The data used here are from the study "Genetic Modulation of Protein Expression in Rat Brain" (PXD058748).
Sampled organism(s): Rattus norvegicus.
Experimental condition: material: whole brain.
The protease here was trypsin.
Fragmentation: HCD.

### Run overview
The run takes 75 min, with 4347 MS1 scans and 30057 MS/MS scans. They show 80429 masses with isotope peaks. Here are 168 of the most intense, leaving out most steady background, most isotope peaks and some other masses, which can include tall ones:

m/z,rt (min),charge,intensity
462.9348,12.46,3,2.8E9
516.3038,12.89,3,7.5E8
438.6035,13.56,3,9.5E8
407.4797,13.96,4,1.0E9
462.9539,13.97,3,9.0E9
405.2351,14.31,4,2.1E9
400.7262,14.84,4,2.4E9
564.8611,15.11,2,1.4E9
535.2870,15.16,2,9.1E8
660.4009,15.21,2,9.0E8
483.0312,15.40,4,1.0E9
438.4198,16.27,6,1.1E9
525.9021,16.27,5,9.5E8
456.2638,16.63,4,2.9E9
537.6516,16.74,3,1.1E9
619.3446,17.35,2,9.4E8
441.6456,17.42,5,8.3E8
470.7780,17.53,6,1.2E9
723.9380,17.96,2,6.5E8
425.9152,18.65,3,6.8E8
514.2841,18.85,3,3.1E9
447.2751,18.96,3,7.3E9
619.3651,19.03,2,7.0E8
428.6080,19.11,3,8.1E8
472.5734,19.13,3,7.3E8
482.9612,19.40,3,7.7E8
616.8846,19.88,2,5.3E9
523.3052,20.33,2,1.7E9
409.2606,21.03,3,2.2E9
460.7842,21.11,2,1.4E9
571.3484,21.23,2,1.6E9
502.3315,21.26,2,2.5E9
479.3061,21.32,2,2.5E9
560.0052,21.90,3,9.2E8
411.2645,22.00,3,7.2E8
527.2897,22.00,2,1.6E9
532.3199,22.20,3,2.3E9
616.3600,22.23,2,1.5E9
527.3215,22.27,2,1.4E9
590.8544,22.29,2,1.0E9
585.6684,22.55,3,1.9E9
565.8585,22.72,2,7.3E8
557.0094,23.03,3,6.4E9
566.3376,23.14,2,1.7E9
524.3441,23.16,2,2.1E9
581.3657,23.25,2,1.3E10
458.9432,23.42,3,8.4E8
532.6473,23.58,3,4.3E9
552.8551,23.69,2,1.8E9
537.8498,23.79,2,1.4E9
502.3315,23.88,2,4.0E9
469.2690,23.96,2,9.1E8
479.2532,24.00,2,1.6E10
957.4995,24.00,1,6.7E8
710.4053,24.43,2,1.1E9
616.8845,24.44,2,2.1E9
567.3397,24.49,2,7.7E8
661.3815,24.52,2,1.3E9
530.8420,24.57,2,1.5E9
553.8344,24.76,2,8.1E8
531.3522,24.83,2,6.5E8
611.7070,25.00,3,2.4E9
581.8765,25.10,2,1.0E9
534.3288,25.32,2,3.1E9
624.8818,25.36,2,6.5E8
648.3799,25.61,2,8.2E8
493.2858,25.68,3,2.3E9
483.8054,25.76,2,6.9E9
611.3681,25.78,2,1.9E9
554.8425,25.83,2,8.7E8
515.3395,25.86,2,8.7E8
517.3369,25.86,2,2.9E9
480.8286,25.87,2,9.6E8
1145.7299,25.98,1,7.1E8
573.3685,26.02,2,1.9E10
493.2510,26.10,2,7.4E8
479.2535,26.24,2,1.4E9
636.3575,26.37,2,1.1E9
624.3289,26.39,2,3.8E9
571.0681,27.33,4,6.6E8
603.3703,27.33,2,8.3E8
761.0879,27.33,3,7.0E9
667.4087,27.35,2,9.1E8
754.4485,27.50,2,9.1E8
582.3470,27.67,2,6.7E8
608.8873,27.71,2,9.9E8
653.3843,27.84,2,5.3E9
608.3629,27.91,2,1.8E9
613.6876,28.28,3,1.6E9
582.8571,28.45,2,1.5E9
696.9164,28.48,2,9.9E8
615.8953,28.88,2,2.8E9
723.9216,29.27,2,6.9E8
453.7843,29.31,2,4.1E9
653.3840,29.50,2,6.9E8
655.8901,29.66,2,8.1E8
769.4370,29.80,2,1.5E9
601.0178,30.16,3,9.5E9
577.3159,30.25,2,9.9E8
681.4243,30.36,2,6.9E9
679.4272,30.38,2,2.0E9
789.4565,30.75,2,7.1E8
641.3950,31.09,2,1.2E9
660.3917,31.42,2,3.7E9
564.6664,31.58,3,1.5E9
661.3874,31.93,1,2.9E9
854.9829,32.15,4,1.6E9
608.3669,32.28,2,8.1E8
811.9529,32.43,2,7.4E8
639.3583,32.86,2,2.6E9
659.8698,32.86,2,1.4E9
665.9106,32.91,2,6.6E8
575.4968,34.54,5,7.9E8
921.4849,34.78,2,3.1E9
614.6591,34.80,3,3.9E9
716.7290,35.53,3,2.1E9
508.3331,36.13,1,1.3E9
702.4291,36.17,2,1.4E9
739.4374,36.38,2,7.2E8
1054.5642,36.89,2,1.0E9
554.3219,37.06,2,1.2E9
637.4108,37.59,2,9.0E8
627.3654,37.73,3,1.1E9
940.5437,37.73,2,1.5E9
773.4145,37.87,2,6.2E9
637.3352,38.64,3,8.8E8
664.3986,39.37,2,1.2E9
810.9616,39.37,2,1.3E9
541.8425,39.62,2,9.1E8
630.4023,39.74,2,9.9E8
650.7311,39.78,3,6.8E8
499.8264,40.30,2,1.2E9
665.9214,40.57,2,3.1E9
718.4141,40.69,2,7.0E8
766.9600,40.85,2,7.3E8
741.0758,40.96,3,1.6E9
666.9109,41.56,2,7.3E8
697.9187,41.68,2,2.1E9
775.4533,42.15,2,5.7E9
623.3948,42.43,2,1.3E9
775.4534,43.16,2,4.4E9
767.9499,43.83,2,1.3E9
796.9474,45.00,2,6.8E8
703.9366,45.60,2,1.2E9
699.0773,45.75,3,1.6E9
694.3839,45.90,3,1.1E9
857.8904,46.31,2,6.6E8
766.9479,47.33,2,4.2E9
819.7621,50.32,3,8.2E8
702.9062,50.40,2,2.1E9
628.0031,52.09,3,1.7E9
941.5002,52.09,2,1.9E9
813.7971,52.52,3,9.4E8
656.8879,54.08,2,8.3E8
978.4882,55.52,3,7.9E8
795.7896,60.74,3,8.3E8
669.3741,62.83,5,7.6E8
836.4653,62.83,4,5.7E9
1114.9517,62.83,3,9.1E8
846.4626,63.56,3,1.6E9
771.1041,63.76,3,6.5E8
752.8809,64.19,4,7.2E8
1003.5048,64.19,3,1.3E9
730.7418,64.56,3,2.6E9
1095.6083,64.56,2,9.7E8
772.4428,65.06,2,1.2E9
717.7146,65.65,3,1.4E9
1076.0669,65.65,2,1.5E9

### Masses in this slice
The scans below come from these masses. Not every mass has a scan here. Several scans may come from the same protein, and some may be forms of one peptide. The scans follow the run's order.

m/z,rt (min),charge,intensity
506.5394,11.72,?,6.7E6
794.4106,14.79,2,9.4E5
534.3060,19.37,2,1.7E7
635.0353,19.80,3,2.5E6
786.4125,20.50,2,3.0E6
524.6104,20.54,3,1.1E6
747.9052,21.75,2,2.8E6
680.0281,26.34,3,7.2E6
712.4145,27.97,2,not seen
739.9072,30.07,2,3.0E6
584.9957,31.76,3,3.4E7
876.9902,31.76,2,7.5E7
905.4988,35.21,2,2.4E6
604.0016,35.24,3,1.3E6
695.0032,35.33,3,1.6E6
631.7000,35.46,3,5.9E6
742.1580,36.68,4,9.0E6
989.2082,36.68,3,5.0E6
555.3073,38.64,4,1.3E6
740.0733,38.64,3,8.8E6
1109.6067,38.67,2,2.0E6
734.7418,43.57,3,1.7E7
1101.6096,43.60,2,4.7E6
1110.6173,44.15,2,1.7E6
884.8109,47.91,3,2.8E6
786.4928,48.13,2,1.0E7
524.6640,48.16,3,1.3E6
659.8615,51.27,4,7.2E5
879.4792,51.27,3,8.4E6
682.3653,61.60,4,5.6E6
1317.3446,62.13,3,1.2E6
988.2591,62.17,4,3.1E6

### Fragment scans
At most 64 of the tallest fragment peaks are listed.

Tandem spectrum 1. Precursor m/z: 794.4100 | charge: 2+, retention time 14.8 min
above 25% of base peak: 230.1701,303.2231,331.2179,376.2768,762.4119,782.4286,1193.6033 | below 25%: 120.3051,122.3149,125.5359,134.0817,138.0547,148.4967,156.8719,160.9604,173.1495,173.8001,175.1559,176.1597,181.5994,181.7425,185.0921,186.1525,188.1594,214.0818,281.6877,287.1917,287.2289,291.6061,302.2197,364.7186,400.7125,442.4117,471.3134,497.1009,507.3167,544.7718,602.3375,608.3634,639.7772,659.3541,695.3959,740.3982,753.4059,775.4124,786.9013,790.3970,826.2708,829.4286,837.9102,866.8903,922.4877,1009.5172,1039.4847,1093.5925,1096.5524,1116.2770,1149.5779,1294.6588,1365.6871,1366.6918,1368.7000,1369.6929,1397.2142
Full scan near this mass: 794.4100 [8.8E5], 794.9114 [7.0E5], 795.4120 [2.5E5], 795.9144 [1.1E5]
Peak labels: 376.2768 (y1 +K[+229.1629]) | 507.3167 (y2 +M) | 608.3634 (y3 +T) | 695.3959 (y4 +S) | 782.4286 (y5 +S) | 331.2179 (b1 +[+229.1629]-T) | 602.3375 (b4 +PSS) | 659.3541 (b5 +G) | 922.4877 (y7-CH4SO) | 1009.5172 (y8-CH4SO) | 1096.5524 (y9-CH4SO) | 1193.6033 (y10-CH4SO) | 829.4286 (b7-CH4SO) | 303.2231 (a1) | 762.4119 (p-CH4SO++) | 230.1701 (cleaved tag)
Top candidate: [+229.1629]-TPSSGM[+15.9949]SSTMK[+229.1629], confident
From: E3 ubiquitin-protein ligase UBR4 (Ubr4, Q2TL32)

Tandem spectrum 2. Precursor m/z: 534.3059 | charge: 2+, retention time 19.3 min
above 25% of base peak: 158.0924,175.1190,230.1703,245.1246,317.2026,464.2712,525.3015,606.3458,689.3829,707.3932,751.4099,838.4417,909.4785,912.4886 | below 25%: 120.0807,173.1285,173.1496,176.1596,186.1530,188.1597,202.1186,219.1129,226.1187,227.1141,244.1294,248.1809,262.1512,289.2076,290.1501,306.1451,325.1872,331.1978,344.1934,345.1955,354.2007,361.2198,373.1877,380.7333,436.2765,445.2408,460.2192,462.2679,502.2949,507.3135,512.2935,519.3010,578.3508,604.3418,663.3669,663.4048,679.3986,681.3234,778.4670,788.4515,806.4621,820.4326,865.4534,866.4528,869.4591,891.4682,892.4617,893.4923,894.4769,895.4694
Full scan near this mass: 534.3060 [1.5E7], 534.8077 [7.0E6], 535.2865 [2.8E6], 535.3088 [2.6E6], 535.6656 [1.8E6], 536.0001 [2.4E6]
Peak labels: 175.1190 (y1 +R) | 262.1512 (y2 +S) | 361.2198 (y3 +V) | 462.2679 (y4 +T) | 604.3418 (y6 +AA) | 751.4099 (y7 +F) | 317.2026 (b1 +[+229.1629]-S) | 464.2712 (b2 +F) | 606.3458 (b4 +AA) | 707.3932 (b5 +T) | 806.4621 (b6 +V) | 893.4923 (b7 +S) | 158.0924 (y1-NH3) | 245.1246 (y2-NH3) | 344.1934 (y3-NH3) | 445.2408 (y4-NH3) | 689.3829 (b5-H2O) | 788.4515 (b6-H2O) | 289.2076 (a1) | 436.2765 (a2) | 507.3135 (a3) | 578.3508 (a4) | 679.3986 (a5) | 778.4670 (a6) | 525.3015 (p-H2O++) | 219.1129 (internal FA) | 226.1187 (internal AAT-H2O) | 244.1294 (internal AAT) | 290.1501 (internal FAA) | 120.0807 (imm F) | 230.1703 (cleaved tag)
Top candidate: [+229.1629]-SFAATVSR, confident
From: E3 ubiquitin-protein ligase UBR4 (Ubr4, Q2TL32)

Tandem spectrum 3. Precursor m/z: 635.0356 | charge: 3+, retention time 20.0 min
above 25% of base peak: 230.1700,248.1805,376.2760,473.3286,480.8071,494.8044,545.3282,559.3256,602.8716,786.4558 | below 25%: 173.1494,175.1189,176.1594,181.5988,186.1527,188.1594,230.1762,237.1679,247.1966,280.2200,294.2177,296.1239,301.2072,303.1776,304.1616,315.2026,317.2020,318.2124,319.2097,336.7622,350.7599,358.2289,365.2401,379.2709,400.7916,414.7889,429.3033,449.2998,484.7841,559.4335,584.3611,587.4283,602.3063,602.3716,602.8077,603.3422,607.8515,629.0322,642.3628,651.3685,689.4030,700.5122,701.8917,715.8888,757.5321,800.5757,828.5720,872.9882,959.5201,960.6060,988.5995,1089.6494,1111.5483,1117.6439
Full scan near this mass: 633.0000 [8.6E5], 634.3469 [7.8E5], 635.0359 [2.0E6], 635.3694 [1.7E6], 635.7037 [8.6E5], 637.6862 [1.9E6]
Peak labels: 376.2760 (y1 +K[+229.1629]) | 473.3286 (y2 +P) | 237.1679 (y2++) | 602.3716 (y3 +E) | 689.4030 (y4 +S) | 786.4558 (y5 +P) | 587.4283 (b1 +[+229.1629]-K[+229.1629]) | 294.2177 (b1++) | 700.5122 (b2 +I) | 350.7599 (b2++) | 757.5321 (b3 +G) | 379.2709 (b3++) | 828.5720 (b4 +A) | 414.7889 (b4++) | 988.5995 (b5 +C[+57.0215]) | 494.8044 (b5++) | 1117.6439 (b6 +E) | 559.3256 (b6++) | 607.8515 (b7++ +P) | 651.3685 (b8++ +S) | 715.8888 (b9++ +E) | 584.3611 (y3-H2O) | 642.3628 (b8-H2O++) | 559.4335 (a1) | 800.5757 (a4) | 960.6060 (a5) | 1089.6494 (a6) | 629.0322 (p-H2O+++) | 230.1700 (cleaved tag)
Top candidate: [+229.1629]-K[+229.1629]IGAC[+57.0215]EPSEPK[+229.1629], confident
From: ATP-dependent RNA helicase DHX29 (Dhx29, D3ZHW0)

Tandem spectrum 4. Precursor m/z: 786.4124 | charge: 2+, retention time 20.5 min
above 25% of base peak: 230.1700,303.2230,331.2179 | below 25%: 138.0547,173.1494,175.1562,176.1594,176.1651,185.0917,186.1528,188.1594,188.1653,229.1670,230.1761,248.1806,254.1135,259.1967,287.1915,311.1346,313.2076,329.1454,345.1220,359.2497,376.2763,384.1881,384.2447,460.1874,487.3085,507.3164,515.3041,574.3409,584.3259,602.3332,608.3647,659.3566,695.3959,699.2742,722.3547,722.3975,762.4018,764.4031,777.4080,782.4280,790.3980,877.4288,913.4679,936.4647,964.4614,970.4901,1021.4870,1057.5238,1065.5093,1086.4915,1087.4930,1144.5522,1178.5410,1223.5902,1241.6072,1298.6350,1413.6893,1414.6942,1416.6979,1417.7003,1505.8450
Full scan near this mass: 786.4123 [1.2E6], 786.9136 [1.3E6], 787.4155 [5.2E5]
Against scan 1, the neutral mass is about 16.00 Da lighter. Recurring here: scan 1's b1, b4, b5, y1, y2, y3, y4 and y5.
Peak labels: 376.2763 (y1 +K[+229.1629]) | 507.3164 (y2 +M) | 608.3647 (y3 +T) | 695.3959 (y4 +S) | 782.4280 (y5 +S) | 913.4679 (y6 +M) | 970.4901 (y7 +G) | 1057.5238 (y8 +S) | 1144.5522 (y9 +S) | 1241.6072 (y10 +P) | 331.2179 (b1 +[+229.1629]-T) | 515.3041 (b3 +PS) | 602.3332 (b4 +S) | 659.3566 (b5 +G) | 790.3980 (b6 +M) | 877.4288 (b7 +S) | 964.4614 (b8 +S) | 1065.5093 (b9 +T) | 359.2497 (y1-NH3) | 1223.5902 (y10-H2O) | 584.3259 (b4-H2O) | 1178.5410 (b10-H2O) | 303.2230 (a1) | 487.3085 (a3) | 574.3409 (a4) | 762.4018 (a6) | 936.4647 (a8) | 777.4080 (p-H2O++) | 185.0917 (internal PS) | 329.1454 (internal PSSG) | 460.1874 (internal PSSGM) | 230.1700 (cleaved tag)
Top candidate: [+229.1629]-TPSSGMSSTMK[+229.1629], confident
From: E3 ubiquitin-protein ligase UBR4 (Ubr4, Q2TL32)

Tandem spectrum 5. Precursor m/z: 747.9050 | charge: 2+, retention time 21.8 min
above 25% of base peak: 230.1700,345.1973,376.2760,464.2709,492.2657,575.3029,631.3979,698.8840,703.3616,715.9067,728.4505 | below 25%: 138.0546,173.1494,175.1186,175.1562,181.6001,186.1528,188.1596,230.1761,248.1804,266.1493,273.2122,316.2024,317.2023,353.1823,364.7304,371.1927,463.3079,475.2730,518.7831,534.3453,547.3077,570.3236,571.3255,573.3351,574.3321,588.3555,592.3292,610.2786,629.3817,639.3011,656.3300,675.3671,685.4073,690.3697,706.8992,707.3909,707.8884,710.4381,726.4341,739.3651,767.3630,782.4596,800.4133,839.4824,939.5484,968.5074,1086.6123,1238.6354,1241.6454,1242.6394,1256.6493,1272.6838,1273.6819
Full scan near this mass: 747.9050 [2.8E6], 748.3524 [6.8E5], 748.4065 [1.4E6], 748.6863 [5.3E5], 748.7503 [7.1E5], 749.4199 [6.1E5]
Peak labels: 376.2760 (y1 +K[+229.1629]) | 463.3079 (y2 +S) | 534.3453 (y3 +A) | 631.3979 (y4 +P) | 316.2024 (y4++) | 728.4505 (y5 +P) | 364.7304 (y5++) | 345.1973 (b1 +[+229.1629]-D) | 492.2657 (b2 +F) | 639.3011 (b3 +M[+15.9949]) | 767.3630 (b4 +Q) | 710.4381 (y5-H2O) | 839.4824 (y6-NH3) | 939.5484 (y7-CH4SO) | 1086.6123 (y8-CH4SO) | 575.3029 (b3-CH4SO) | 703.3616 (b4-CH4SO) | 800.4133 (b5-CH4SO) | 968.5074 (b7-CH4SO) | 317.2023 (a1) | 464.2709 (a2) | 739.3651 (a4) | 715.9067 (p-CH4SO++) | 266.1493 (internal PPA) | 353.1823 (internal PPAS) | 230.1700 (cleaved tag)
Top candidate: [+229.1629]-DFM[+15.9949]QPPASK[+229.1629], confident
From: Protein MON2 homolog (Mon2, D3ZCG3)

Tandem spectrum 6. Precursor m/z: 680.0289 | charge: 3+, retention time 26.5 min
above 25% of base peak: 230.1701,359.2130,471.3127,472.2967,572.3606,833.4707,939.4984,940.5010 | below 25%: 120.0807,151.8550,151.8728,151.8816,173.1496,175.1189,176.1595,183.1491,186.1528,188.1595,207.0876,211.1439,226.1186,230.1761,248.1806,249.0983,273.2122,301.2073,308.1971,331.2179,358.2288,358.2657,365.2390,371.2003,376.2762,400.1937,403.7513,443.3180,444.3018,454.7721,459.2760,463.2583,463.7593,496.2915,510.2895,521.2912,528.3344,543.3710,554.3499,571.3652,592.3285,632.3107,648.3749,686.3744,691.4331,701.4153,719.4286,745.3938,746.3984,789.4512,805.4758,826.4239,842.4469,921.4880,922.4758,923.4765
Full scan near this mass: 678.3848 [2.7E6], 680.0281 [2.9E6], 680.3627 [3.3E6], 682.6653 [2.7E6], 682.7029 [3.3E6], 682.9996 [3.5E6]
Peak labels: 175.1189 (y1 +R) | 632.3107 (y5) | 745.3938 (y6 +L) | 842.4469 (y7 +P) | 939.4984 (y8 +P) | 301.2073 (b1 +[+229.1629]-A) | 358.2288 (b2 +G) | 471.3127 (b3 +L) | 572.3606 (b4 +T) | 719.4286 (b5 +F) | 833.4707 (b6 +N) | 400.1937 (y3-NH3) | 921.4880 (y8-H2O) | 922.4758 (y8-NH3) | 554.3499 (b4-H2O) | 701.4153 (b5-H2O) | 923.4765 (b15-H2O++) | 273.2122 (a1) | 443.3180 (a3) | 691.4331 (a5) | 805.4758 (a6) | 308.1971 (internal PPL) | 120.0807 (imm F) | 230.1701 (cleaved tag) | 940.5010 (y8 isotope)
Top candidate: [+229.1629]-AGLTFNHEPPLSQNQR, confident
From: Protein MON2 homolog (Mon2, D3ZCG3)

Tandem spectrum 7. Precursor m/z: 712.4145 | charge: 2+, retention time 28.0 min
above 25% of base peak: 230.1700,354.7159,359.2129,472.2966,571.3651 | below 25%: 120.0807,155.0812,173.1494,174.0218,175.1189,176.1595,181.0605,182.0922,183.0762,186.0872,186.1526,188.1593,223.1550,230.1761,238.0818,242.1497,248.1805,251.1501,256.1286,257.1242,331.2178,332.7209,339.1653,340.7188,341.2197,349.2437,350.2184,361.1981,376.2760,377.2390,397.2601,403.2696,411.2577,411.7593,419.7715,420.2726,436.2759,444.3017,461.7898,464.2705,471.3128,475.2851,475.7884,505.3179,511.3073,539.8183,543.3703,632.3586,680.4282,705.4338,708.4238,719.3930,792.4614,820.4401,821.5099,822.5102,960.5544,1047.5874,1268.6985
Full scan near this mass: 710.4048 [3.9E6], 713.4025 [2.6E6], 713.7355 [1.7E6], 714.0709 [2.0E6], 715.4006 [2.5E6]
Peak labels: 376.2760 (y1 +K[+229.1629]) | 505.3179 (y2 +E) | 705.4338 (y4 +TV) | 792.4614 (y5 +S) | 960.5544 (y7 +PA) | 1047.5874 (y8 +S) | 377.2390 (b1 +[+229.1629]-F) | 464.2705 (b2 +S) | 632.3586 (b4 +PA) | 719.3930 (b5 +S) | 820.4401 (b6 +T) | 349.2437 (a1) | 436.2759 (a2) | 120.0807 (imm F) | 230.1700 (cleaved tag)
Top candidate: [+229.1629]-FSPASTVEK[+229.1629], fairly confident
From: UDP-glucuronosyltransferase 2A1 (Ugt2a1, P36510)

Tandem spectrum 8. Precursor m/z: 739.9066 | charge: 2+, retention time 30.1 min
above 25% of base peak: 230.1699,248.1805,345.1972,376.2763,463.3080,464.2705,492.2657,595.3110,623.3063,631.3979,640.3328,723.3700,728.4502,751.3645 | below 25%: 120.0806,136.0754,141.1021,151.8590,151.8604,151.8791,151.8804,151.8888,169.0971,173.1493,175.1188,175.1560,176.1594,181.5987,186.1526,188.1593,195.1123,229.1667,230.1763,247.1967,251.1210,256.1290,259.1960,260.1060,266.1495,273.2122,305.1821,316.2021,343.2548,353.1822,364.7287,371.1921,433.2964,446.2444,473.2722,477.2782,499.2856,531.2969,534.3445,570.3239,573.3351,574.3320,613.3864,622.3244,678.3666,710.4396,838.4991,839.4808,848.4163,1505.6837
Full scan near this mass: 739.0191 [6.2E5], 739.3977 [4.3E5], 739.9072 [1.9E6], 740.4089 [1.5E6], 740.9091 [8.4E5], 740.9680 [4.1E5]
Compared with scan 5, the neutral mass is about 16.00 Da lighter. The peaks in common include scan 5's b2, y1, y2, y3, y4, y4++, y5 and y5++. Moved by the same mass: scan 5's b3 to 623.3063, b4 to 751.3645.
Peak labels: 376.2763 (y1 +K[+229.1629]) | 463.3080 (y2 +S) | 534.3445 (y3 +A) | 631.3979 (y4 +P) | 316.2021 (y4++) | 728.4502 (y5 +P) | 364.7287 (y5++) | 345.1972 (b1 +[+229.1629]-D) | 492.2657 (b2 +F) | 623.3063 (b3 +M) | 751.3645 (b4 +Q) | 848.4163 (b5 +P) | 613.3864 (y4-H2O) | 710.4396 (y5-H2O) | 838.4991 (y6-H2O) | 839.4808 (y6-NH3) | 464.2705 (a2) | 595.3110 (a3) | 723.3700 (a4) | 141.1021 (internal PA-CO) | 169.0971 (internal PA) | 195.1123 (internal PP) | 256.1290 (internal PAS) | 260.1060 (internal MQ) | 266.1495 (internal PPA) | 353.1822 (internal PPAS) | 120.0806 (imm F) | 230.1699 (cleaved tag)
Top candidate: [+229.1629]-DFMQPPASK[+229.1629], confident
From: Protein MON2 homolog (Mon2, D3ZCG3)

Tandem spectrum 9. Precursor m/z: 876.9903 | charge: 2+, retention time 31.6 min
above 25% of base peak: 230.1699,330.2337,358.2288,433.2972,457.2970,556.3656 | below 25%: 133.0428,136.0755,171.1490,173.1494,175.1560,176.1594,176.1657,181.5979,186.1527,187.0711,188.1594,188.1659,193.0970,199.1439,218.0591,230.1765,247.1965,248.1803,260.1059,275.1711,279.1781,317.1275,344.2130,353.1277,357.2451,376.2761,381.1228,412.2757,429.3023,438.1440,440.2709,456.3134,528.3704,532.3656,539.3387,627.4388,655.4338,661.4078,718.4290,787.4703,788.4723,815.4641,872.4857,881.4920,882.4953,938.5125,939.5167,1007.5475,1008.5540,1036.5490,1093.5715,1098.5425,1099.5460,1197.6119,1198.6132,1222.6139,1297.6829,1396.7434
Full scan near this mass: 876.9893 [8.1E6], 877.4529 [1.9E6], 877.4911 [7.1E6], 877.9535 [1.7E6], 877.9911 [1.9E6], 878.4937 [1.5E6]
Peak labels: 376.2761 (y1 +K[+229.1629]) | 433.2972 (y2 +G) | 532.3656 (y3 +V) | 661.4078 (y4 +E) | 718.4290 (y5 +G) | 881.4920 (y6 +Y) | 938.5125 (y7 +G) | 1098.5425 (y8 +C[+57.0215]) | 1197.6119 (y9 +V) | 358.2288 (b1 +[+229.1629]-Q) | 457.2970 (b2 +V) | 556.3656 (b3 +V) | 655.4338 (b4 +V) | 815.4641 (b5 +C[+57.0215]) | 872.4857 (b6 +G) | 440.2709 (b2-NH3) | 539.3387 (b3-NH3) | 330.2337 (a1) | 429.3023 (a2) | 528.3704 (a3) | 627.4388 (a4) | 787.4703 (a5) | 171.1490 (internal VV-CO) | 187.0711 (internal GE) | 199.1439 (internal VV) | 218.0591 (internal C[+57.0215]G) | 260.1059 (internal VC[+57.0215]) | 317.1275 (internal VC[+57.0215]G) | 381.1228 (internal C[+57.0215]GY) | 438.1440 (internal C[+57.0215]GYG) | 133.0428 (imm C(cam)) | 136.0755 (imm Y) | 230.1699 (cleaved tag) | 788.4723 (a5 isotope) | 882.4953 (y6 isotope)
Top candidate: [+229.1629]-QVVVC[+57.0215]GYGEVGK[+229.1629], confident
From: S-adenosylhomocysteine hydrolase-like protein 1 (Ahcyl1, B5DFN2)

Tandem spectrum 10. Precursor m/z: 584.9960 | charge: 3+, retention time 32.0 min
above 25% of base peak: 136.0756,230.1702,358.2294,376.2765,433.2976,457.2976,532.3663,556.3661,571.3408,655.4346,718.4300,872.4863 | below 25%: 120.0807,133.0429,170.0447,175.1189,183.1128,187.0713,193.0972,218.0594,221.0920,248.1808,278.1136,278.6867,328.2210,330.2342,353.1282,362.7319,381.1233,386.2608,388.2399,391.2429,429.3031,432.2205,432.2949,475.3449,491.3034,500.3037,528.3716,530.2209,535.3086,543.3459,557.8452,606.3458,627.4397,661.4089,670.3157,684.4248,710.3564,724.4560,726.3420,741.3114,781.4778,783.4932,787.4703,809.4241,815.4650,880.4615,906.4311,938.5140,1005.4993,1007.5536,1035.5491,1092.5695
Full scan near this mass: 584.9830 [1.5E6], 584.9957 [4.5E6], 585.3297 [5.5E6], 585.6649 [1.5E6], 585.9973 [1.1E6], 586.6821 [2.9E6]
The same neutral mass as scan 9, in a different charge state and at about the same time. The peaks in common include scan 9's b5, b6, y1, y2, y3, y4, y5 and y7.
Peak labels: 376.2765 (y1 +K[+229.1629]) | 433.2976 (y2 +G) | 532.3663 (y3 +V) | 661.4089 (y4 +E) | 718.4300 (y5 +G) | 938.5140 (y7 +GY) | 358.2294 (b1 +[+229.1629]-Q) | 457.2976 (b2 +V) | 556.3661 (b3 +V) | 655.4346 (b4 +V) | 815.4650 (b5 +C[+57.0215]) | 872.4863 (b6 +G) | 1035.5491 (b7 +Y) | 1092.5695 (b8 +G) | 330.2342 (a1) | 429.3031 (a2) | 528.3716 (a3) | 627.4397 (a4) | 787.4703 (a5) | 1007.5536 (a7) | 187.0713 (internal GE) | 193.0972 (internal GY-CO) | 218.0594 (internal C[+57.0215]G) | 221.0920 (internal GY) | 278.1136 (internal GYG) | 381.1233 (internal C[+57.0215]GY) | 133.0429 (imm C(cam)) | 136.0756 (imm Y) | 230.1702 (cleaved tag)
Top candidate: [+229.1629]-QVVVC[+57.0215]GYGEVGK[+229.1629], confident
From: S-adenosylhomocysteine hydrolase-like protein 1 (Ahcyl1, B5DFN2)

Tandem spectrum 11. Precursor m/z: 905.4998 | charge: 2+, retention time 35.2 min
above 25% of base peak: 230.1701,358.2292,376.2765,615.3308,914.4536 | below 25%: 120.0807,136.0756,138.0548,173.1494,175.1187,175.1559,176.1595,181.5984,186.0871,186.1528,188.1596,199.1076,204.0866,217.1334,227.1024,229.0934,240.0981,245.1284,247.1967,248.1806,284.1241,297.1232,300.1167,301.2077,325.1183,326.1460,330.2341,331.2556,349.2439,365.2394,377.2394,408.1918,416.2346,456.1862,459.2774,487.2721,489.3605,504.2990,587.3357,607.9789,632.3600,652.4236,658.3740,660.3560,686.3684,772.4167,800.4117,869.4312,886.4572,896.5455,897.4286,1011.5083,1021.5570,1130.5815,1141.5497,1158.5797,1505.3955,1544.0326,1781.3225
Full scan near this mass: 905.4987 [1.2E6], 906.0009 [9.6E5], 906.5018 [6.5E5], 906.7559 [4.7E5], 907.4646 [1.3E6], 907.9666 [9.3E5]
Peak labels: 376.2765 (y1 +K[+229.1629]) | 489.3605 (y2 +I) | 652.4236 (y3 +Y) | 896.5455 (y5 +PF) | 358.2292 (b1 +[+229.1629]-Q) | 487.2721 (b2 +E) | 615.3308 (b3 +Q) | 686.3684 (b4 +A) | 800.4117 (b5 +N) | 914.4536 (b6 +N) | 1011.5083 (b7 +P) | 1158.5797 (b8 +F) | 897.4286 (b6-NH3) | 1141.5497 (b8-NH3) | 330.2341 (a1) | 459.2774 (a2) | 587.3357 (a3) | 658.3740 (a4) | 772.4167 (a5) | 886.4572 (a6) | 1130.5815 (a8) | 186.0871 (internal AN) | 217.1334 (internal PF-CO) | 229.0934 (internal NN) | 245.1284 (internal PF) | 326.1460 (internal NNP) | 408.1918 (internal PFY) | 120.0807 (imm F) | 136.0756 (imm Y) | 230.1701 (cleaved tag)
Top candidate: [+229.1629]-QEQANNPFYIK[+229.1629], confident
From: AP-3 complex subunit delta-1 (Ap3d1, F7F0K5)

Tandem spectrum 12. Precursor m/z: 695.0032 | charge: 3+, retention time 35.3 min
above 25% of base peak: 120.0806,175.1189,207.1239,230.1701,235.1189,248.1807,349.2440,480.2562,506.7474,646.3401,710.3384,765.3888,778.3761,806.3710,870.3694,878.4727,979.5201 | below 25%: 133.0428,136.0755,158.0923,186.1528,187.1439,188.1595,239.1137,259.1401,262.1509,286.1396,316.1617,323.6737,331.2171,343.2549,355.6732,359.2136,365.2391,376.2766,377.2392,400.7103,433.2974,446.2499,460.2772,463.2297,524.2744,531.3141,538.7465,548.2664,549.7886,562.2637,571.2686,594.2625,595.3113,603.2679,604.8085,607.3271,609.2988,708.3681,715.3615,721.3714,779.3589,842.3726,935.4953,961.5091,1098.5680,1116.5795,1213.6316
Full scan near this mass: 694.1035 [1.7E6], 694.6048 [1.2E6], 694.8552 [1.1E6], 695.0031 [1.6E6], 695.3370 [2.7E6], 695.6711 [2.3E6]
Peak labels: 175.1189 (y1 +R) | 480.2562 (y4 +FGT) | 609.2988 (y5 +E) | 708.3681 (y6 +V) | 765.3888 (y7 +G) | 878.4727 (y8 +I) | 979.5201 (y9 +T) | 1116.5795 (y10 +H) | 1213.6316 (y11 +P) | 377.2392 (b1 +[+229.1629]-F) | 524.2744 (b2 +M[+15.9949]) | 595.3113 (b3 +A) | 710.3384 (b4 +D) | 870.3694 (b5 +C[+57.0215]) | 603.2679 (b8++ +PHT) | 158.0923 (y1-NH3) | 259.1401 (y2-NH3) | 316.1617 (y3-NH3) | 463.2297 (y4-NH3) | 961.5091 (y9-H2O) | 1098.5680 (y10-H2O) | 549.7886 (y10-H2O++) | 460.2772 (b2-CH4SO) | 531.3141 (b3-CH4SO) | 646.3401 (b4-CH4SO) | 806.3710 (b5-CH4SO) | 594.2625 (b8-H2O++) | 349.2440 (a1) | 842.3726 (a5) | 207.1239 (internal PH-CO) | 235.1189 (internal PH) | 239.1137 (internal HT) | 286.1396 (internal GVE) | 120.0806 (imm F) | 133.0428 (imm C(cam)) | 230.1701 (cleaved tag)
Top candidate: [+229.1629]-FM[+15.9949]ADC[+57.0215]PHTIGVEFGTR, confident
From: Ras-related protein Rab-14 (Rab14, P61107)

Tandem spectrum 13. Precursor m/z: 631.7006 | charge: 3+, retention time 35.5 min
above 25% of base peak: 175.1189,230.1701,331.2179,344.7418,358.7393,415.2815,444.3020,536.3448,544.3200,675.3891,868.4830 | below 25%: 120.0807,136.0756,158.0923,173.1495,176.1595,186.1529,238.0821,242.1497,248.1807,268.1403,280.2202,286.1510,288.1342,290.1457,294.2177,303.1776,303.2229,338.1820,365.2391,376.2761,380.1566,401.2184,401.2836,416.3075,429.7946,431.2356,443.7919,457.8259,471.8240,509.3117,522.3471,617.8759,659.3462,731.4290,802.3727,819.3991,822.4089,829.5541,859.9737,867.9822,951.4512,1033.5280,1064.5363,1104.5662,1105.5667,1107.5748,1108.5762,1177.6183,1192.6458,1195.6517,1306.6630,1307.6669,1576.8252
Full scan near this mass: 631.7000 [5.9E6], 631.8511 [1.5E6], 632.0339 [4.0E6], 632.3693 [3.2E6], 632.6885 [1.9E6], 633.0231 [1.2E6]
Peak labels: 175.1189 (y1 +R) | 303.1776 (y2 +Q) | 431.2356 (y3 +Q) | 544.3200 (y4 +L) | 659.3462 (y5 +D) | 822.4089 (y6 +Y) | 951.4512 (y7 +E) | 1064.5363 (y8 +L) | 1177.6183 (y9 +L) | 1306.6630 (y10 +E) | 294.2177 (b1++ +[+229.1629]-K[+229.1629]) | 358.7393 (b2++ +E) | 829.5541 (b3 +L) | 415.2815 (b3++) | 471.8240 (b4++ +L) | 536.3448 (b5++ +E) | 617.8759 (b6++ +Y) | 675.3891 (b7++ +D) | 158.0923 (y1-NH3) | 286.1510 (y2-NH3) | 242.1497 (internal LQ) | 136.0756 (imm Y) | 230.1701 (cleaved tag) | 1307.6669 (y10 isotope)
Top candidate: [+229.1629]-K[+229.1629]ELLEYDLQQR, confident
From: E3 ubiquitin-protein ligase UBR4 (Ubr4, Q2TL32)

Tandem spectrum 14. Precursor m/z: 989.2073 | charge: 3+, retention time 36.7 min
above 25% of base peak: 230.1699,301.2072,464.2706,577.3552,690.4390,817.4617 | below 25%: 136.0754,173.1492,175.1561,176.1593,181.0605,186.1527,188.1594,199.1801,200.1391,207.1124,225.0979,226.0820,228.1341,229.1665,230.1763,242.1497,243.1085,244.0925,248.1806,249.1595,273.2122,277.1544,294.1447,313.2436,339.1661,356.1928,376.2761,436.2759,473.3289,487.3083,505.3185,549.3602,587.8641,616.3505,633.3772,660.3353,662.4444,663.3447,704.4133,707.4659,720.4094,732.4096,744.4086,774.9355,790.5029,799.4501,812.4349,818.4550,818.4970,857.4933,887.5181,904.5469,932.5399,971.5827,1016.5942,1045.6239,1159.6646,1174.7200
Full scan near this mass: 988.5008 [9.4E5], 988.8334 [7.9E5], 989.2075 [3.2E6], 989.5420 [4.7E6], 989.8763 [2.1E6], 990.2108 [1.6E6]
Peak labels: 376.2761 (y1 +K[+229.1629]) | 505.3185 (y2 +E) | 633.3772 (y3 +Q) | 720.4094 (y4 +S) | 817.4617 (y5 +P) | 1174.7200 (y6 +K[+229.1629]) | 587.8641 (y6++) | 774.9355 (y10++) | 301.2072 (b1 +[+229.1629]-A) | 464.2706 (b2 +Y) | 577.3552 (b3 +L) | 690.4390 (b4 +L) | 818.4970 (b5 +Q) | 932.5399 (b6 +N) | 1045.6239 (b7 +L) | 1159.6646 (b8 +N) | 487.3083 (y2-H2O) | 616.3505 (y3-NH3) | 799.4501 (y5-H2O) | 273.2122 (a1) | 436.2759 (a2) | 549.3602 (a3) | 662.4444 (a4) | 790.5029 (a5) | 904.5469 (a6) | 200.1391 (internal NL-CO) | 226.0820 (internal NE-H2O) | 228.1341 (internal NL) | 242.1497 (internal LQ) | 243.1085 (internal QN) | 244.0925 (internal NE) | 249.1595 (internal YL-CO) | 277.1544 (internal YL) | 356.1928 (internal LQN) | 136.0754 (imm Y) | 230.1699 (cleaved tag)
Top candidate: [+229.1629]-AYLLQNLNEEGSTEK[+229.1629]PSQEK[+229.1629], confident
From: E3 ubiquitin-protein ligase UBR4 (Ubr4, Q2TL32)

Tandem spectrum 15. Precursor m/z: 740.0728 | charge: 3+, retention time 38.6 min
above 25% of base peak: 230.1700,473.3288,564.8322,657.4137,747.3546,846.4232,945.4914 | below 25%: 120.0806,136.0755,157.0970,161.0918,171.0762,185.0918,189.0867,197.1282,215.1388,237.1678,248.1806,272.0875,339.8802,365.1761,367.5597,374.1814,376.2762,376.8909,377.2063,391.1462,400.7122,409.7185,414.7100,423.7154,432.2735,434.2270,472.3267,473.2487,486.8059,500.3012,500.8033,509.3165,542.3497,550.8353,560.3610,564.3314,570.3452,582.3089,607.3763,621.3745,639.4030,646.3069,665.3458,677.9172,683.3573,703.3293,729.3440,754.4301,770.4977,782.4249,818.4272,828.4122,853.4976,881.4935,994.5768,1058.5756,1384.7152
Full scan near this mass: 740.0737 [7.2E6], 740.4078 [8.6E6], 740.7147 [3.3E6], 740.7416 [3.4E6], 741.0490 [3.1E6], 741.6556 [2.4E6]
Peak labels: 376.2762 (y1 +K[+229.1629]) | 473.3288 (y2 +P) | 237.1678 (y2++) | 560.3610 (y3 +S) | 657.4137 (y4 +P) | 770.4977 (y5 +L) | 377.2063 (b1 +[+229.1629]-M[+15.9949]) | 434.2270 (b2 +G) | 646.3069 (b4 +PD) | 747.3546 (b5 +T) | 846.4232 (b6 +V) | 945.4914 (b7 +V) | 1058.5756 (b8 +I) | 542.3497 (y3-H2O) | 639.4030 (y4-H2O) | 582.3089 (b4-CH4SO) | 683.3573 (b5-CH4SO) | 729.3440 (b5-H2O) | 782.4249 (b6-CH4SO) | 828.4122 (b6-H2O) | 881.4935 (b7-CH4SO) | 994.5768 (b8-CH4SO) | 1384.7152 (b12-CH4SO) | 818.4272 (a6) | 157.0970 (internal PS-CO) | 161.0918 (internal TS-CO) | 171.0762 (internal TS-H2O) | 185.0918 (internal PS) | 189.0867 (internal TS) | 197.1282 (internal IT-H2O) | 215.1388 (internal IT) | 391.1462 (internal TSSD) | 230.1700 (cleaved tag)
Top candidate: [+229.1629]-M[+15.9949]GPDTVVITSSDLPSPK[+229.1629], confident
From: Pyridoxal kinase (Pdxk, O35331)

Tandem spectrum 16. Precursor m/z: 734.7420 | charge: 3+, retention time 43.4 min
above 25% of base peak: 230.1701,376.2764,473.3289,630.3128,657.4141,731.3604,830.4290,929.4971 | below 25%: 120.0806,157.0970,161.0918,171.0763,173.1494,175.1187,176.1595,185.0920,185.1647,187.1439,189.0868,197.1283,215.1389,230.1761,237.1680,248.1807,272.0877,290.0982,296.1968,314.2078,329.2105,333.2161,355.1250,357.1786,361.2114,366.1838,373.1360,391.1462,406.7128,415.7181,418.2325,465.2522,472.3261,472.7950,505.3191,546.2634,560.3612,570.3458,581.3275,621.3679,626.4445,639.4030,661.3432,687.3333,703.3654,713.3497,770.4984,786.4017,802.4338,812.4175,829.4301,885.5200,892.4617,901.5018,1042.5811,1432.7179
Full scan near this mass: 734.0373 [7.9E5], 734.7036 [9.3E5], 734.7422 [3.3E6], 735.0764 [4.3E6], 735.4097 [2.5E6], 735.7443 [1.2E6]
Against scan 15, the neutral mass is about 15.99 Da lighter. Shared peaks include scan 15's y1, y2, y2++, y3, y4 and y5. Moved by the same mass: scan 15's b1 to 361.2114, b2 to 418.2325, b4 to 630.3128, b5 to 731.3604, b6 to 830.4290.
Peak labels: 376.2764 (y1 +K[+229.1629]) | 473.3289 (y2 +P) | 237.1680 (y2++) | 560.3612 (y3 +S) | 657.4141 (y4 +P) | 329.2105 (y4++) | 770.4984 (y5 +L) | 885.5200 (y6 +D) | 361.2114 (b1 +[+229.1629]-M) | 418.2325 (b2 +G) | 630.3128 (b4 +PD) | 731.3604 (b5 +T) | 830.4290 (b6 +V) | 929.4971 (b7 +V) | 1042.5811 (b8 +I) | 1432.7179 (b12) | 639.4030 (y4-H2O) | 713.3497 (b5-H2O) | 812.4175 (b6-H2O) | 333.2161 (a1) | 703.3654 (a5) | 802.4338 (a6) | 901.5018 (a7) | 157.0970 (internal PS-CO) | 161.0918 (internal TS-CO) | 171.0763 (internal TS-H2O) | 185.0920 (internal PS) | 187.1439 (internal IT-CO) | 189.0868 (internal TS) | 197.1283 (internal IT-H2O) | 215.1389 (internal IT) | 272.0877 (internal SSD-H2O) | 290.0982 (internal SSD) | 296.1968 (internal VIT-H2O) | 314.2078 (internal VIT) | 391.1462 (internal TSSD) | 230.1701 (cleaved tag)
Top candidate: [+229.1629]-MGPDTVVITSSDLPSPK[+229.1629], confident
From: Pyridoxal kinase (Pdxk, O35331)

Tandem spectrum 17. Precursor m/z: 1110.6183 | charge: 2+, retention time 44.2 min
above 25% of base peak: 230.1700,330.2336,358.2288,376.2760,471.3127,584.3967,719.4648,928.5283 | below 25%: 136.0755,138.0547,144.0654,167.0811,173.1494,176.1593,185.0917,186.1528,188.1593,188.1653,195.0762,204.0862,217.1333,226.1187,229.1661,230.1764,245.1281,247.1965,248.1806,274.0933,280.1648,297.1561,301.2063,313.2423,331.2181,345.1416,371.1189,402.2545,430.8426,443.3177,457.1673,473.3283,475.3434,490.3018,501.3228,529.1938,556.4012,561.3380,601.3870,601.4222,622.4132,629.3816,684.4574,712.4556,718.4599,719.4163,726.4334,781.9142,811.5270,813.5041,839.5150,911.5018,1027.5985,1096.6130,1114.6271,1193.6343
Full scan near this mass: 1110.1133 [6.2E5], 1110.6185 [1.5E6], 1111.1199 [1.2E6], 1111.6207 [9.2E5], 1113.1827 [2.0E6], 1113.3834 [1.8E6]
Peak labels: 376.2760 (y1 +K[+229.1629]) | 475.3434 (y2 +V) | 622.4132 (y3 +F) | 719.4648 (y4 +P) | 1193.6343 (y9) | 358.2288 (b1 +[+229.1629]-Q) | 471.3127 (b2 +L) | 584.3967 (b3 +L) | 712.4556 (b4 +Q) | 813.5041 (b5 +T) | 928.5283 (b6 +D) | 1027.5985 (b7 +V) | 1114.6271 (b8 +S) | 911.5018 (b6-NH3) | 1096.6130 (b8-H2O) | 330.2336 (a1) | 443.3177 (a2) | 556.4012 (a3) | 684.4574 (a4) | 217.1333 (internal PF-CO) | 245.1281 (internal PF) | 345.1416 (internal QTD) | 230.1700 (cleaved tag)
Top candidate: [+229.1629]-QLLQTDVSQGSDPFVK[+229.1629], confident
From: Synaptotagmin-17 (Syt17, Q62807)

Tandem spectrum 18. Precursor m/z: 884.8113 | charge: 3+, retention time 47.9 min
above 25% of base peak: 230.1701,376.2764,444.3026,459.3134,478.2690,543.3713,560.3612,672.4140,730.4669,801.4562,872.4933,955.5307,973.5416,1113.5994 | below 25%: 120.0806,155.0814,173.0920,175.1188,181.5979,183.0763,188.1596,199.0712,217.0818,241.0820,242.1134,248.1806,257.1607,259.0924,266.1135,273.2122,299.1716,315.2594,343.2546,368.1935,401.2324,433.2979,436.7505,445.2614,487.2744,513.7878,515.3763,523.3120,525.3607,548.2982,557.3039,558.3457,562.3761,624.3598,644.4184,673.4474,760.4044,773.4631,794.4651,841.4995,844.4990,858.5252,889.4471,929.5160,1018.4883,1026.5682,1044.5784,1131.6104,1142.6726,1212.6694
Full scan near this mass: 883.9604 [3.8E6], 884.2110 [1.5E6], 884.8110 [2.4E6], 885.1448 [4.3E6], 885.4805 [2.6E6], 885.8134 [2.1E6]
Peak labels: 376.2764 (y1 +K[+229.1629]) | 523.3120 (y2 +M[+15.9949]) | 624.3598 (y3 +T) | 794.4651 (y5 +GI) | 343.2546 (b1 +[+229.1629]-L) | 444.3026 (b2 +T) | 543.3713 (b3 +V) | 672.4140 (b4 +E) | 801.4562 (b5 +E) | 872.4933 (b6 +A) | 973.5416 (b7 +T) | 1044.5784 (b8 +A) | 1131.6104 (b9 +S) | 459.3134 (y2-CH4SO) | 560.3612 (y3-CH4SO) | 673.4474 (y4-CH4SO) | 730.4669 (y5-CH4SO) | 858.5252 (y6-CH4SO) | 1142.6726 (y10-CH4SO) | 525.3607 (b3-H2O) | 955.5307 (b7-H2O) | 1026.5682 (b8-H2O) | 1113.5994 (b9-H2O) | 1212.6694 (b10-H2O) | 315.2594 (a1) | 515.3763 (a3) | 644.4184 (a4) | 773.4631 (a5) | 844.4990 (a6) | 155.0814 (internal AT-H2O) | 173.0920 (internal AT) | 199.0712 (internal SE-H2O) | 217.0818 (internal SE) | 241.0820 (internal EE-H2O) | 259.0924 (internal EE) | 299.1716 (internal GLQ) | 230.1701 (cleaved tag)
Top candidate: [+229.1629]-LTVEEATASVSEGGGLQGITM[+15.9949]K[+229.1629], confident
From: Calcium dependent secretion activator 2 (Cadps2, A0A8I6GDI0)

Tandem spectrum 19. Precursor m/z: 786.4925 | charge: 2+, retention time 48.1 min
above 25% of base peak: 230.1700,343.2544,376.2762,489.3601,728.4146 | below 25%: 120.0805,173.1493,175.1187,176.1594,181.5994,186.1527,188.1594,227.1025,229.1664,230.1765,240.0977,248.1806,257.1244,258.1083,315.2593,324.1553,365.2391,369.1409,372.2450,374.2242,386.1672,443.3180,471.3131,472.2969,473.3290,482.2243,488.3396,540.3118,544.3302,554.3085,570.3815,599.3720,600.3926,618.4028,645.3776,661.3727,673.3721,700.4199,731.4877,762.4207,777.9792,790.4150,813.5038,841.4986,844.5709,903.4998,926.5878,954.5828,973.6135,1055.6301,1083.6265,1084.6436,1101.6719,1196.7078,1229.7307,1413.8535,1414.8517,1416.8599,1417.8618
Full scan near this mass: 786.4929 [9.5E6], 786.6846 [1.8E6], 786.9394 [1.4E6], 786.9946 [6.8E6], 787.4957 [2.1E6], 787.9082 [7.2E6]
Peak labels: 376.2762 (y1 +K[+229.1629]) | 489.3601 (y2 +L) | 618.4028 (y3 +E) | 731.4877 (y4 +L) | 844.5709 (y5 +I) | 973.6135 (y6 +E) | 1101.6719 (y7 +Q) | 1229.7307 (y8 +Q) | 343.2544 (b1 +[+229.1629]-L) | 471.3131 (b2 +Q) | 599.3720 (b3 +Q) | 728.4146 (b4 +E) | 841.4986 (b5 +I) | 954.5828 (b6 +L) | 1083.6265 (b7 +E) | 1196.7078 (b8 +L) | 600.3926 (y3-H2O) | 1084.6436 (y7-NH3) | 315.2593 (a1) | 443.3180 (a2) | 700.4199 (a4) | 813.5038 (a5) | 926.5878 (a6) | 1055.6301 (a7) | 777.9792 (p-NH3++) | 240.0977 (internal QE-H2O) | 257.1244 (internal QQ) | 258.1083 (internal QE) | 386.1672 (internal QQE) | 230.1700 (cleaved tag)
Top candidate: [+229.1629]-LQQEILELK[+229.1629], confident
From: Janus kinase and microtubule-interacting protein 1 (Jakmip1, Q3SWS9)

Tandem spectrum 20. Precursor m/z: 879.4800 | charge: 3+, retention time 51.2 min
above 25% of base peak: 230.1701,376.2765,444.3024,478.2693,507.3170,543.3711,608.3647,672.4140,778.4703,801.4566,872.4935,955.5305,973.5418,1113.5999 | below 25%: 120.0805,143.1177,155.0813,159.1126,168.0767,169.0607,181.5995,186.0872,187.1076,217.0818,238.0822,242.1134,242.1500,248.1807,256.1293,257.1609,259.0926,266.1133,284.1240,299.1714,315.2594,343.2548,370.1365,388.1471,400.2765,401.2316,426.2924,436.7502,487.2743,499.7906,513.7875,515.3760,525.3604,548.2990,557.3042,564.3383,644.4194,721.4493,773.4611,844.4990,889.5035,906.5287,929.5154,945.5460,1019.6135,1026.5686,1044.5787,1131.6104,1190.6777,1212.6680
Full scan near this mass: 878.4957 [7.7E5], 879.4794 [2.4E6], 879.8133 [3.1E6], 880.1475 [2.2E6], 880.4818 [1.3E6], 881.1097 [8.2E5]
Relative to scan 18, this peptide measures about 15.99 Da lighter. The peaks in common include scan 18's b3, b4, b5, b6, b7, b8, b9 and y1. Moved by the same mass: scan 18's y2 to 507.3170, y3 to 608.3647, y5 to 778.4703.
Peak labels: 376.2765 (y1 +K[+229.1629]) | 507.3170 (y2 +M) | 608.3647 (y3 +T) | 721.4493 (y4 +I) | 778.4703 (y5 +G) | 906.5287 (y6 +Q) | 1019.6135 (y7 +L) | 1190.6777 (y10 +GGG) | 343.2548 (b1 +[+229.1629]-L) | 444.3024 (b2 +T) | 543.3711 (b3 +V) | 672.4140 (b4 +E) | 801.4566 (b5 +E) | 872.4935 (b6 +A) | 973.5418 (b7 +T) | 1044.5787 (b8 +A) | 1131.6104 (b9 +S) | 889.5035 (y6-NH3) | 426.2924 (b2-H2O) | 525.3604 (b3-H2O) | 955.5305 (b7-H2O) | 1026.5686 (b8-H2O) | 1113.5999 (b9-H2O) | 1212.6680 (b10-H2O) | 315.2594 (a1) | 515.3760 (a3) | 644.4194 (a4) | 773.4611 (a5) | 844.4990 (a6) | 945.5460 (a7) | 159.1126 (internal SV-CO) | 186.0872 (internal QG) | 187.1076 (internal SV) | 217.0818 (internal SE) | 242.1500 (internal LQ) | 259.0926 (internal EE) | 299.1714 (internal GLQ) | 230.1701 (cleaved tag)
Top candidate: [+229.1629]-LTVEEATASVSEGGGLQGITMK[+229.1629], confident
From: Calcium dependent secretion activator 2 (Cadps2, A0A8I6GDI0)

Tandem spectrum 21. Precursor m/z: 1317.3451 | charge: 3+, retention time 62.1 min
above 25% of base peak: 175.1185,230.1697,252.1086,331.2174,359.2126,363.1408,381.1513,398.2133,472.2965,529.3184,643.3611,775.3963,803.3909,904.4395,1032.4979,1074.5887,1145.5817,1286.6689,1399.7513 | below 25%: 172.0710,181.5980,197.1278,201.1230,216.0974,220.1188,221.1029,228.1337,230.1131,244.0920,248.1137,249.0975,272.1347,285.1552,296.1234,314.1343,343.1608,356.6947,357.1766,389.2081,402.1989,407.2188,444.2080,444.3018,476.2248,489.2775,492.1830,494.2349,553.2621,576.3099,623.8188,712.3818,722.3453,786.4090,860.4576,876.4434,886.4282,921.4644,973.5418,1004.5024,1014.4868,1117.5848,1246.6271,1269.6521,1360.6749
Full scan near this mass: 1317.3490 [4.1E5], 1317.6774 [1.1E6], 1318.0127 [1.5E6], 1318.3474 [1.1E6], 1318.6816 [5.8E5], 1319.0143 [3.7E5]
Peak labels: 175.1185 (y1 +R) | 489.2775 (y4 +SLN) | 576.3099 (y5 +S) | 860.4576 (y8 +GNL) | 973.5418 (y9 +I) | 1074.5887 (y10 +T) | 1286.6689 (y12 +PD) | 1399.7513 (y13 +L) | 359.2126 (b1 +[+229.1629]-E) | 472.2965 (b2 +I) | 529.3184 (b3 +G) | 643.3611 (b4 +N) | 803.3909 (b5 +C[+57.0215]) | 904.4395 (b6 +T) | 1032.4979 (b7 +Q) | 1145.5817 (b8 +I) | 1246.6271 (b9 +T) | 1360.6749 (b10 +N) | 272.1347 (y2-NH3) | 786.4090 (y7-NH3) | 1269.6521 (y12-NH3) | 886.4282 (b6-H2O) | 1014.4868 (b7-H2O) | 331.2174 (a1) | 444.3018 (a2) | 775.3963 (a5) | 876.4434 (a6) | 1004.5024 (a7) | 1117.5848 (a8) | 172.0710 (internal GN) | 201.1230 (internal LS) | 216.0974 (internal TN) | 228.1337 (internal NL) | 230.1131 (internal TQ) | 244.0920 (internal NE) | 252.1086 (internal HN) | 285.1552 (internal IGN) | 296.1234 (internal PDT-H2O) | 314.1343 (internal PDT) | 343.1608 (internal NLD) | 357.1766 (internal DLQ) | 363.1408 (internal HNE-H2O) | 381.1513 (internal HNE) | 402.1989 (internal NLSS) | 444.2080 (internal TNLD) | 494.2349 (internal DLQH) | 230.1697 (cleaved tag)
Top candidate: [+229.1629]-EIGNC[+57.0215]TQITNLDLQHNELLDLPDTIGNLSSLNR, confident
From: Leucine-rich repeat protein SHOC-2 (Shoc2, Q6AYI5)

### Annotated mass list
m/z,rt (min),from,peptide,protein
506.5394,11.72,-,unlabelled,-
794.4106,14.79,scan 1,[+229.1629]-TPSSGM[+15.9949]SSTMK[+229.1629],Ubr4
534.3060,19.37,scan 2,[+229.1629]-SFAATVSR,Ubr4
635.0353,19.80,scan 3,[+229.1629]-K[+229.1629]IGAC[+57.0215]EPSEPK[+229.1629],Dhx29
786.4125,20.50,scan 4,[+229.1629]-TPSSGMSSTMK[+229.1629],Ubr4
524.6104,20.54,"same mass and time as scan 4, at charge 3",[+229.1629]-TPSSGMSSTMK[+229.1629],Ubr4
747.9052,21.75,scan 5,[+229.1629]-DFM[+15.9949]QPPASK[+229.1629],Mon2
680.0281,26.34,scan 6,[+229.1629]-AGLTFNHEPPLSQNQR,Mon2
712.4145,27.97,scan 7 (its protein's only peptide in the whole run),[+229.1629]-FSPASTVEK[+229.1629],Ugt2a1 (rests on one peptide)
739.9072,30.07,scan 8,[+229.1629]-DFMQPPASK[+229.1629],Mon2
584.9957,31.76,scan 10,[+229.1629]-QVVVC[+57.0215]GYGEVGK[+229.1629],Ahcyl1
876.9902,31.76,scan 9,[+229.1629]-QVVVC[+57.0215]GYGEVGK[+229.1629],Ahcyl1
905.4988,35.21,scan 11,[+229.1629]-QEQANNPFYIK[+229.1629],Ap3d1
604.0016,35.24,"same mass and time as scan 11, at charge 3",[+229.1629]-QEQANNPFYIK[+229.1629],Ap3d1
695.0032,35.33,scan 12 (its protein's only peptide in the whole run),[+229.1629]-FM[+15.9949]ADC[+57.0215]PHTIGVEFGTR,Rab14 (rests on one peptide)
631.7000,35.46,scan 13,[+229.1629]-K[+229.1629]ELLEYDLQQR,Ubr4
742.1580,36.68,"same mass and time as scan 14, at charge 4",[+229.1629]-AYLLQNLNEEGSTEK[+229.1629]PSQEK[+229.1629],Ubr4
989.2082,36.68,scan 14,[+229.1629]-AYLLQNLNEEGSTEK[+229.1629]PSQEK[+229.1629],Ubr4
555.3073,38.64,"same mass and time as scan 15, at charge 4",[+229.1629]-M[+15.9949]GPDTVVITSSDLPSPK[+229.1629],Pdxk
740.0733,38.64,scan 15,[+229.1629]-M[+15.9949]GPDTVVITSSDLPSPK[+229.1629],Pdxk
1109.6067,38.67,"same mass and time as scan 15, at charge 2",[+229.1629]-M[+15.9949]GPDTVVITSSDLPSPK[+229.1629],Pdxk
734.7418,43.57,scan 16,[+229.1629]-MGPDTVVITSSDLPSPK[+229.1629],Pdxk
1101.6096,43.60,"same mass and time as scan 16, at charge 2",[+229.1629]-MGPDTVVITSSDLPSPK[+229.1629],Pdxk
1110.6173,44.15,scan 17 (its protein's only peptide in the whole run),[+229.1629]-QLLQTDVSQGSDPFVK[+229.1629],Syt17 (rests on one peptide)
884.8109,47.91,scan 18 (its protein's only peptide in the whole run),[+229.1629]-LTVEEATASVSEGGGLQGITM[+15.9949]K[+229.1629],Cadps2 (rests on one peptide)
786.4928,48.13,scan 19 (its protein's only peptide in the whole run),[+229.1629]-LQQEILELK[+229.1629],Jakmip1 (rests on one peptide)
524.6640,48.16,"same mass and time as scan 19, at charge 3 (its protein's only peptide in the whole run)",[+229.1629]-LQQEILELK[+229.1629],Jakmip1 (rests on one peptide)
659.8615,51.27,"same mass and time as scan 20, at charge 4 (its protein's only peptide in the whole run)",[+229.1629]-LTVEEATASVSEGGGLQGITMK[+229.1629],Cadps2 (rests on one peptide)
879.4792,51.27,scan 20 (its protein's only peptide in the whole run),[+229.1629]-LTVEEATASVSEGGGLQGITMK[+229.1629],Cadps2 (rests on one peptide)
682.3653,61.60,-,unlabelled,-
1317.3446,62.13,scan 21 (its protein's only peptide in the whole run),[+229.1629]-EIGNC[+57.0215]TQITNLDLQHNELLDLPDTIGNLSSLNR,Shoc2 (rests on one peptide)
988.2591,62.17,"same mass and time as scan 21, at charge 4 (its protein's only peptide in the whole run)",[+229.1629]-EIGNC[+57.0215]TQITNLDLQHNELLDLPDTIGNLSSLNR,Shoc2 (rests on one peptide)

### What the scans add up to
- Scans 1, 2, 4, 13 and 14: 4 peptides of E3 ubiquitin-protein ligase UBR4 (Ubr4, Q2TL32). These scans cover residues 1176-1195, 1732-1742, 2131-2138 and 3837-3847 of its 5194 residues.
- Scans 5, 6 and 8: 2 peptides of Protein MON2 homolog (Mon2, D3ZCG3). These scans cover residues 843-858 and 1701-1709 of its 1715 residues.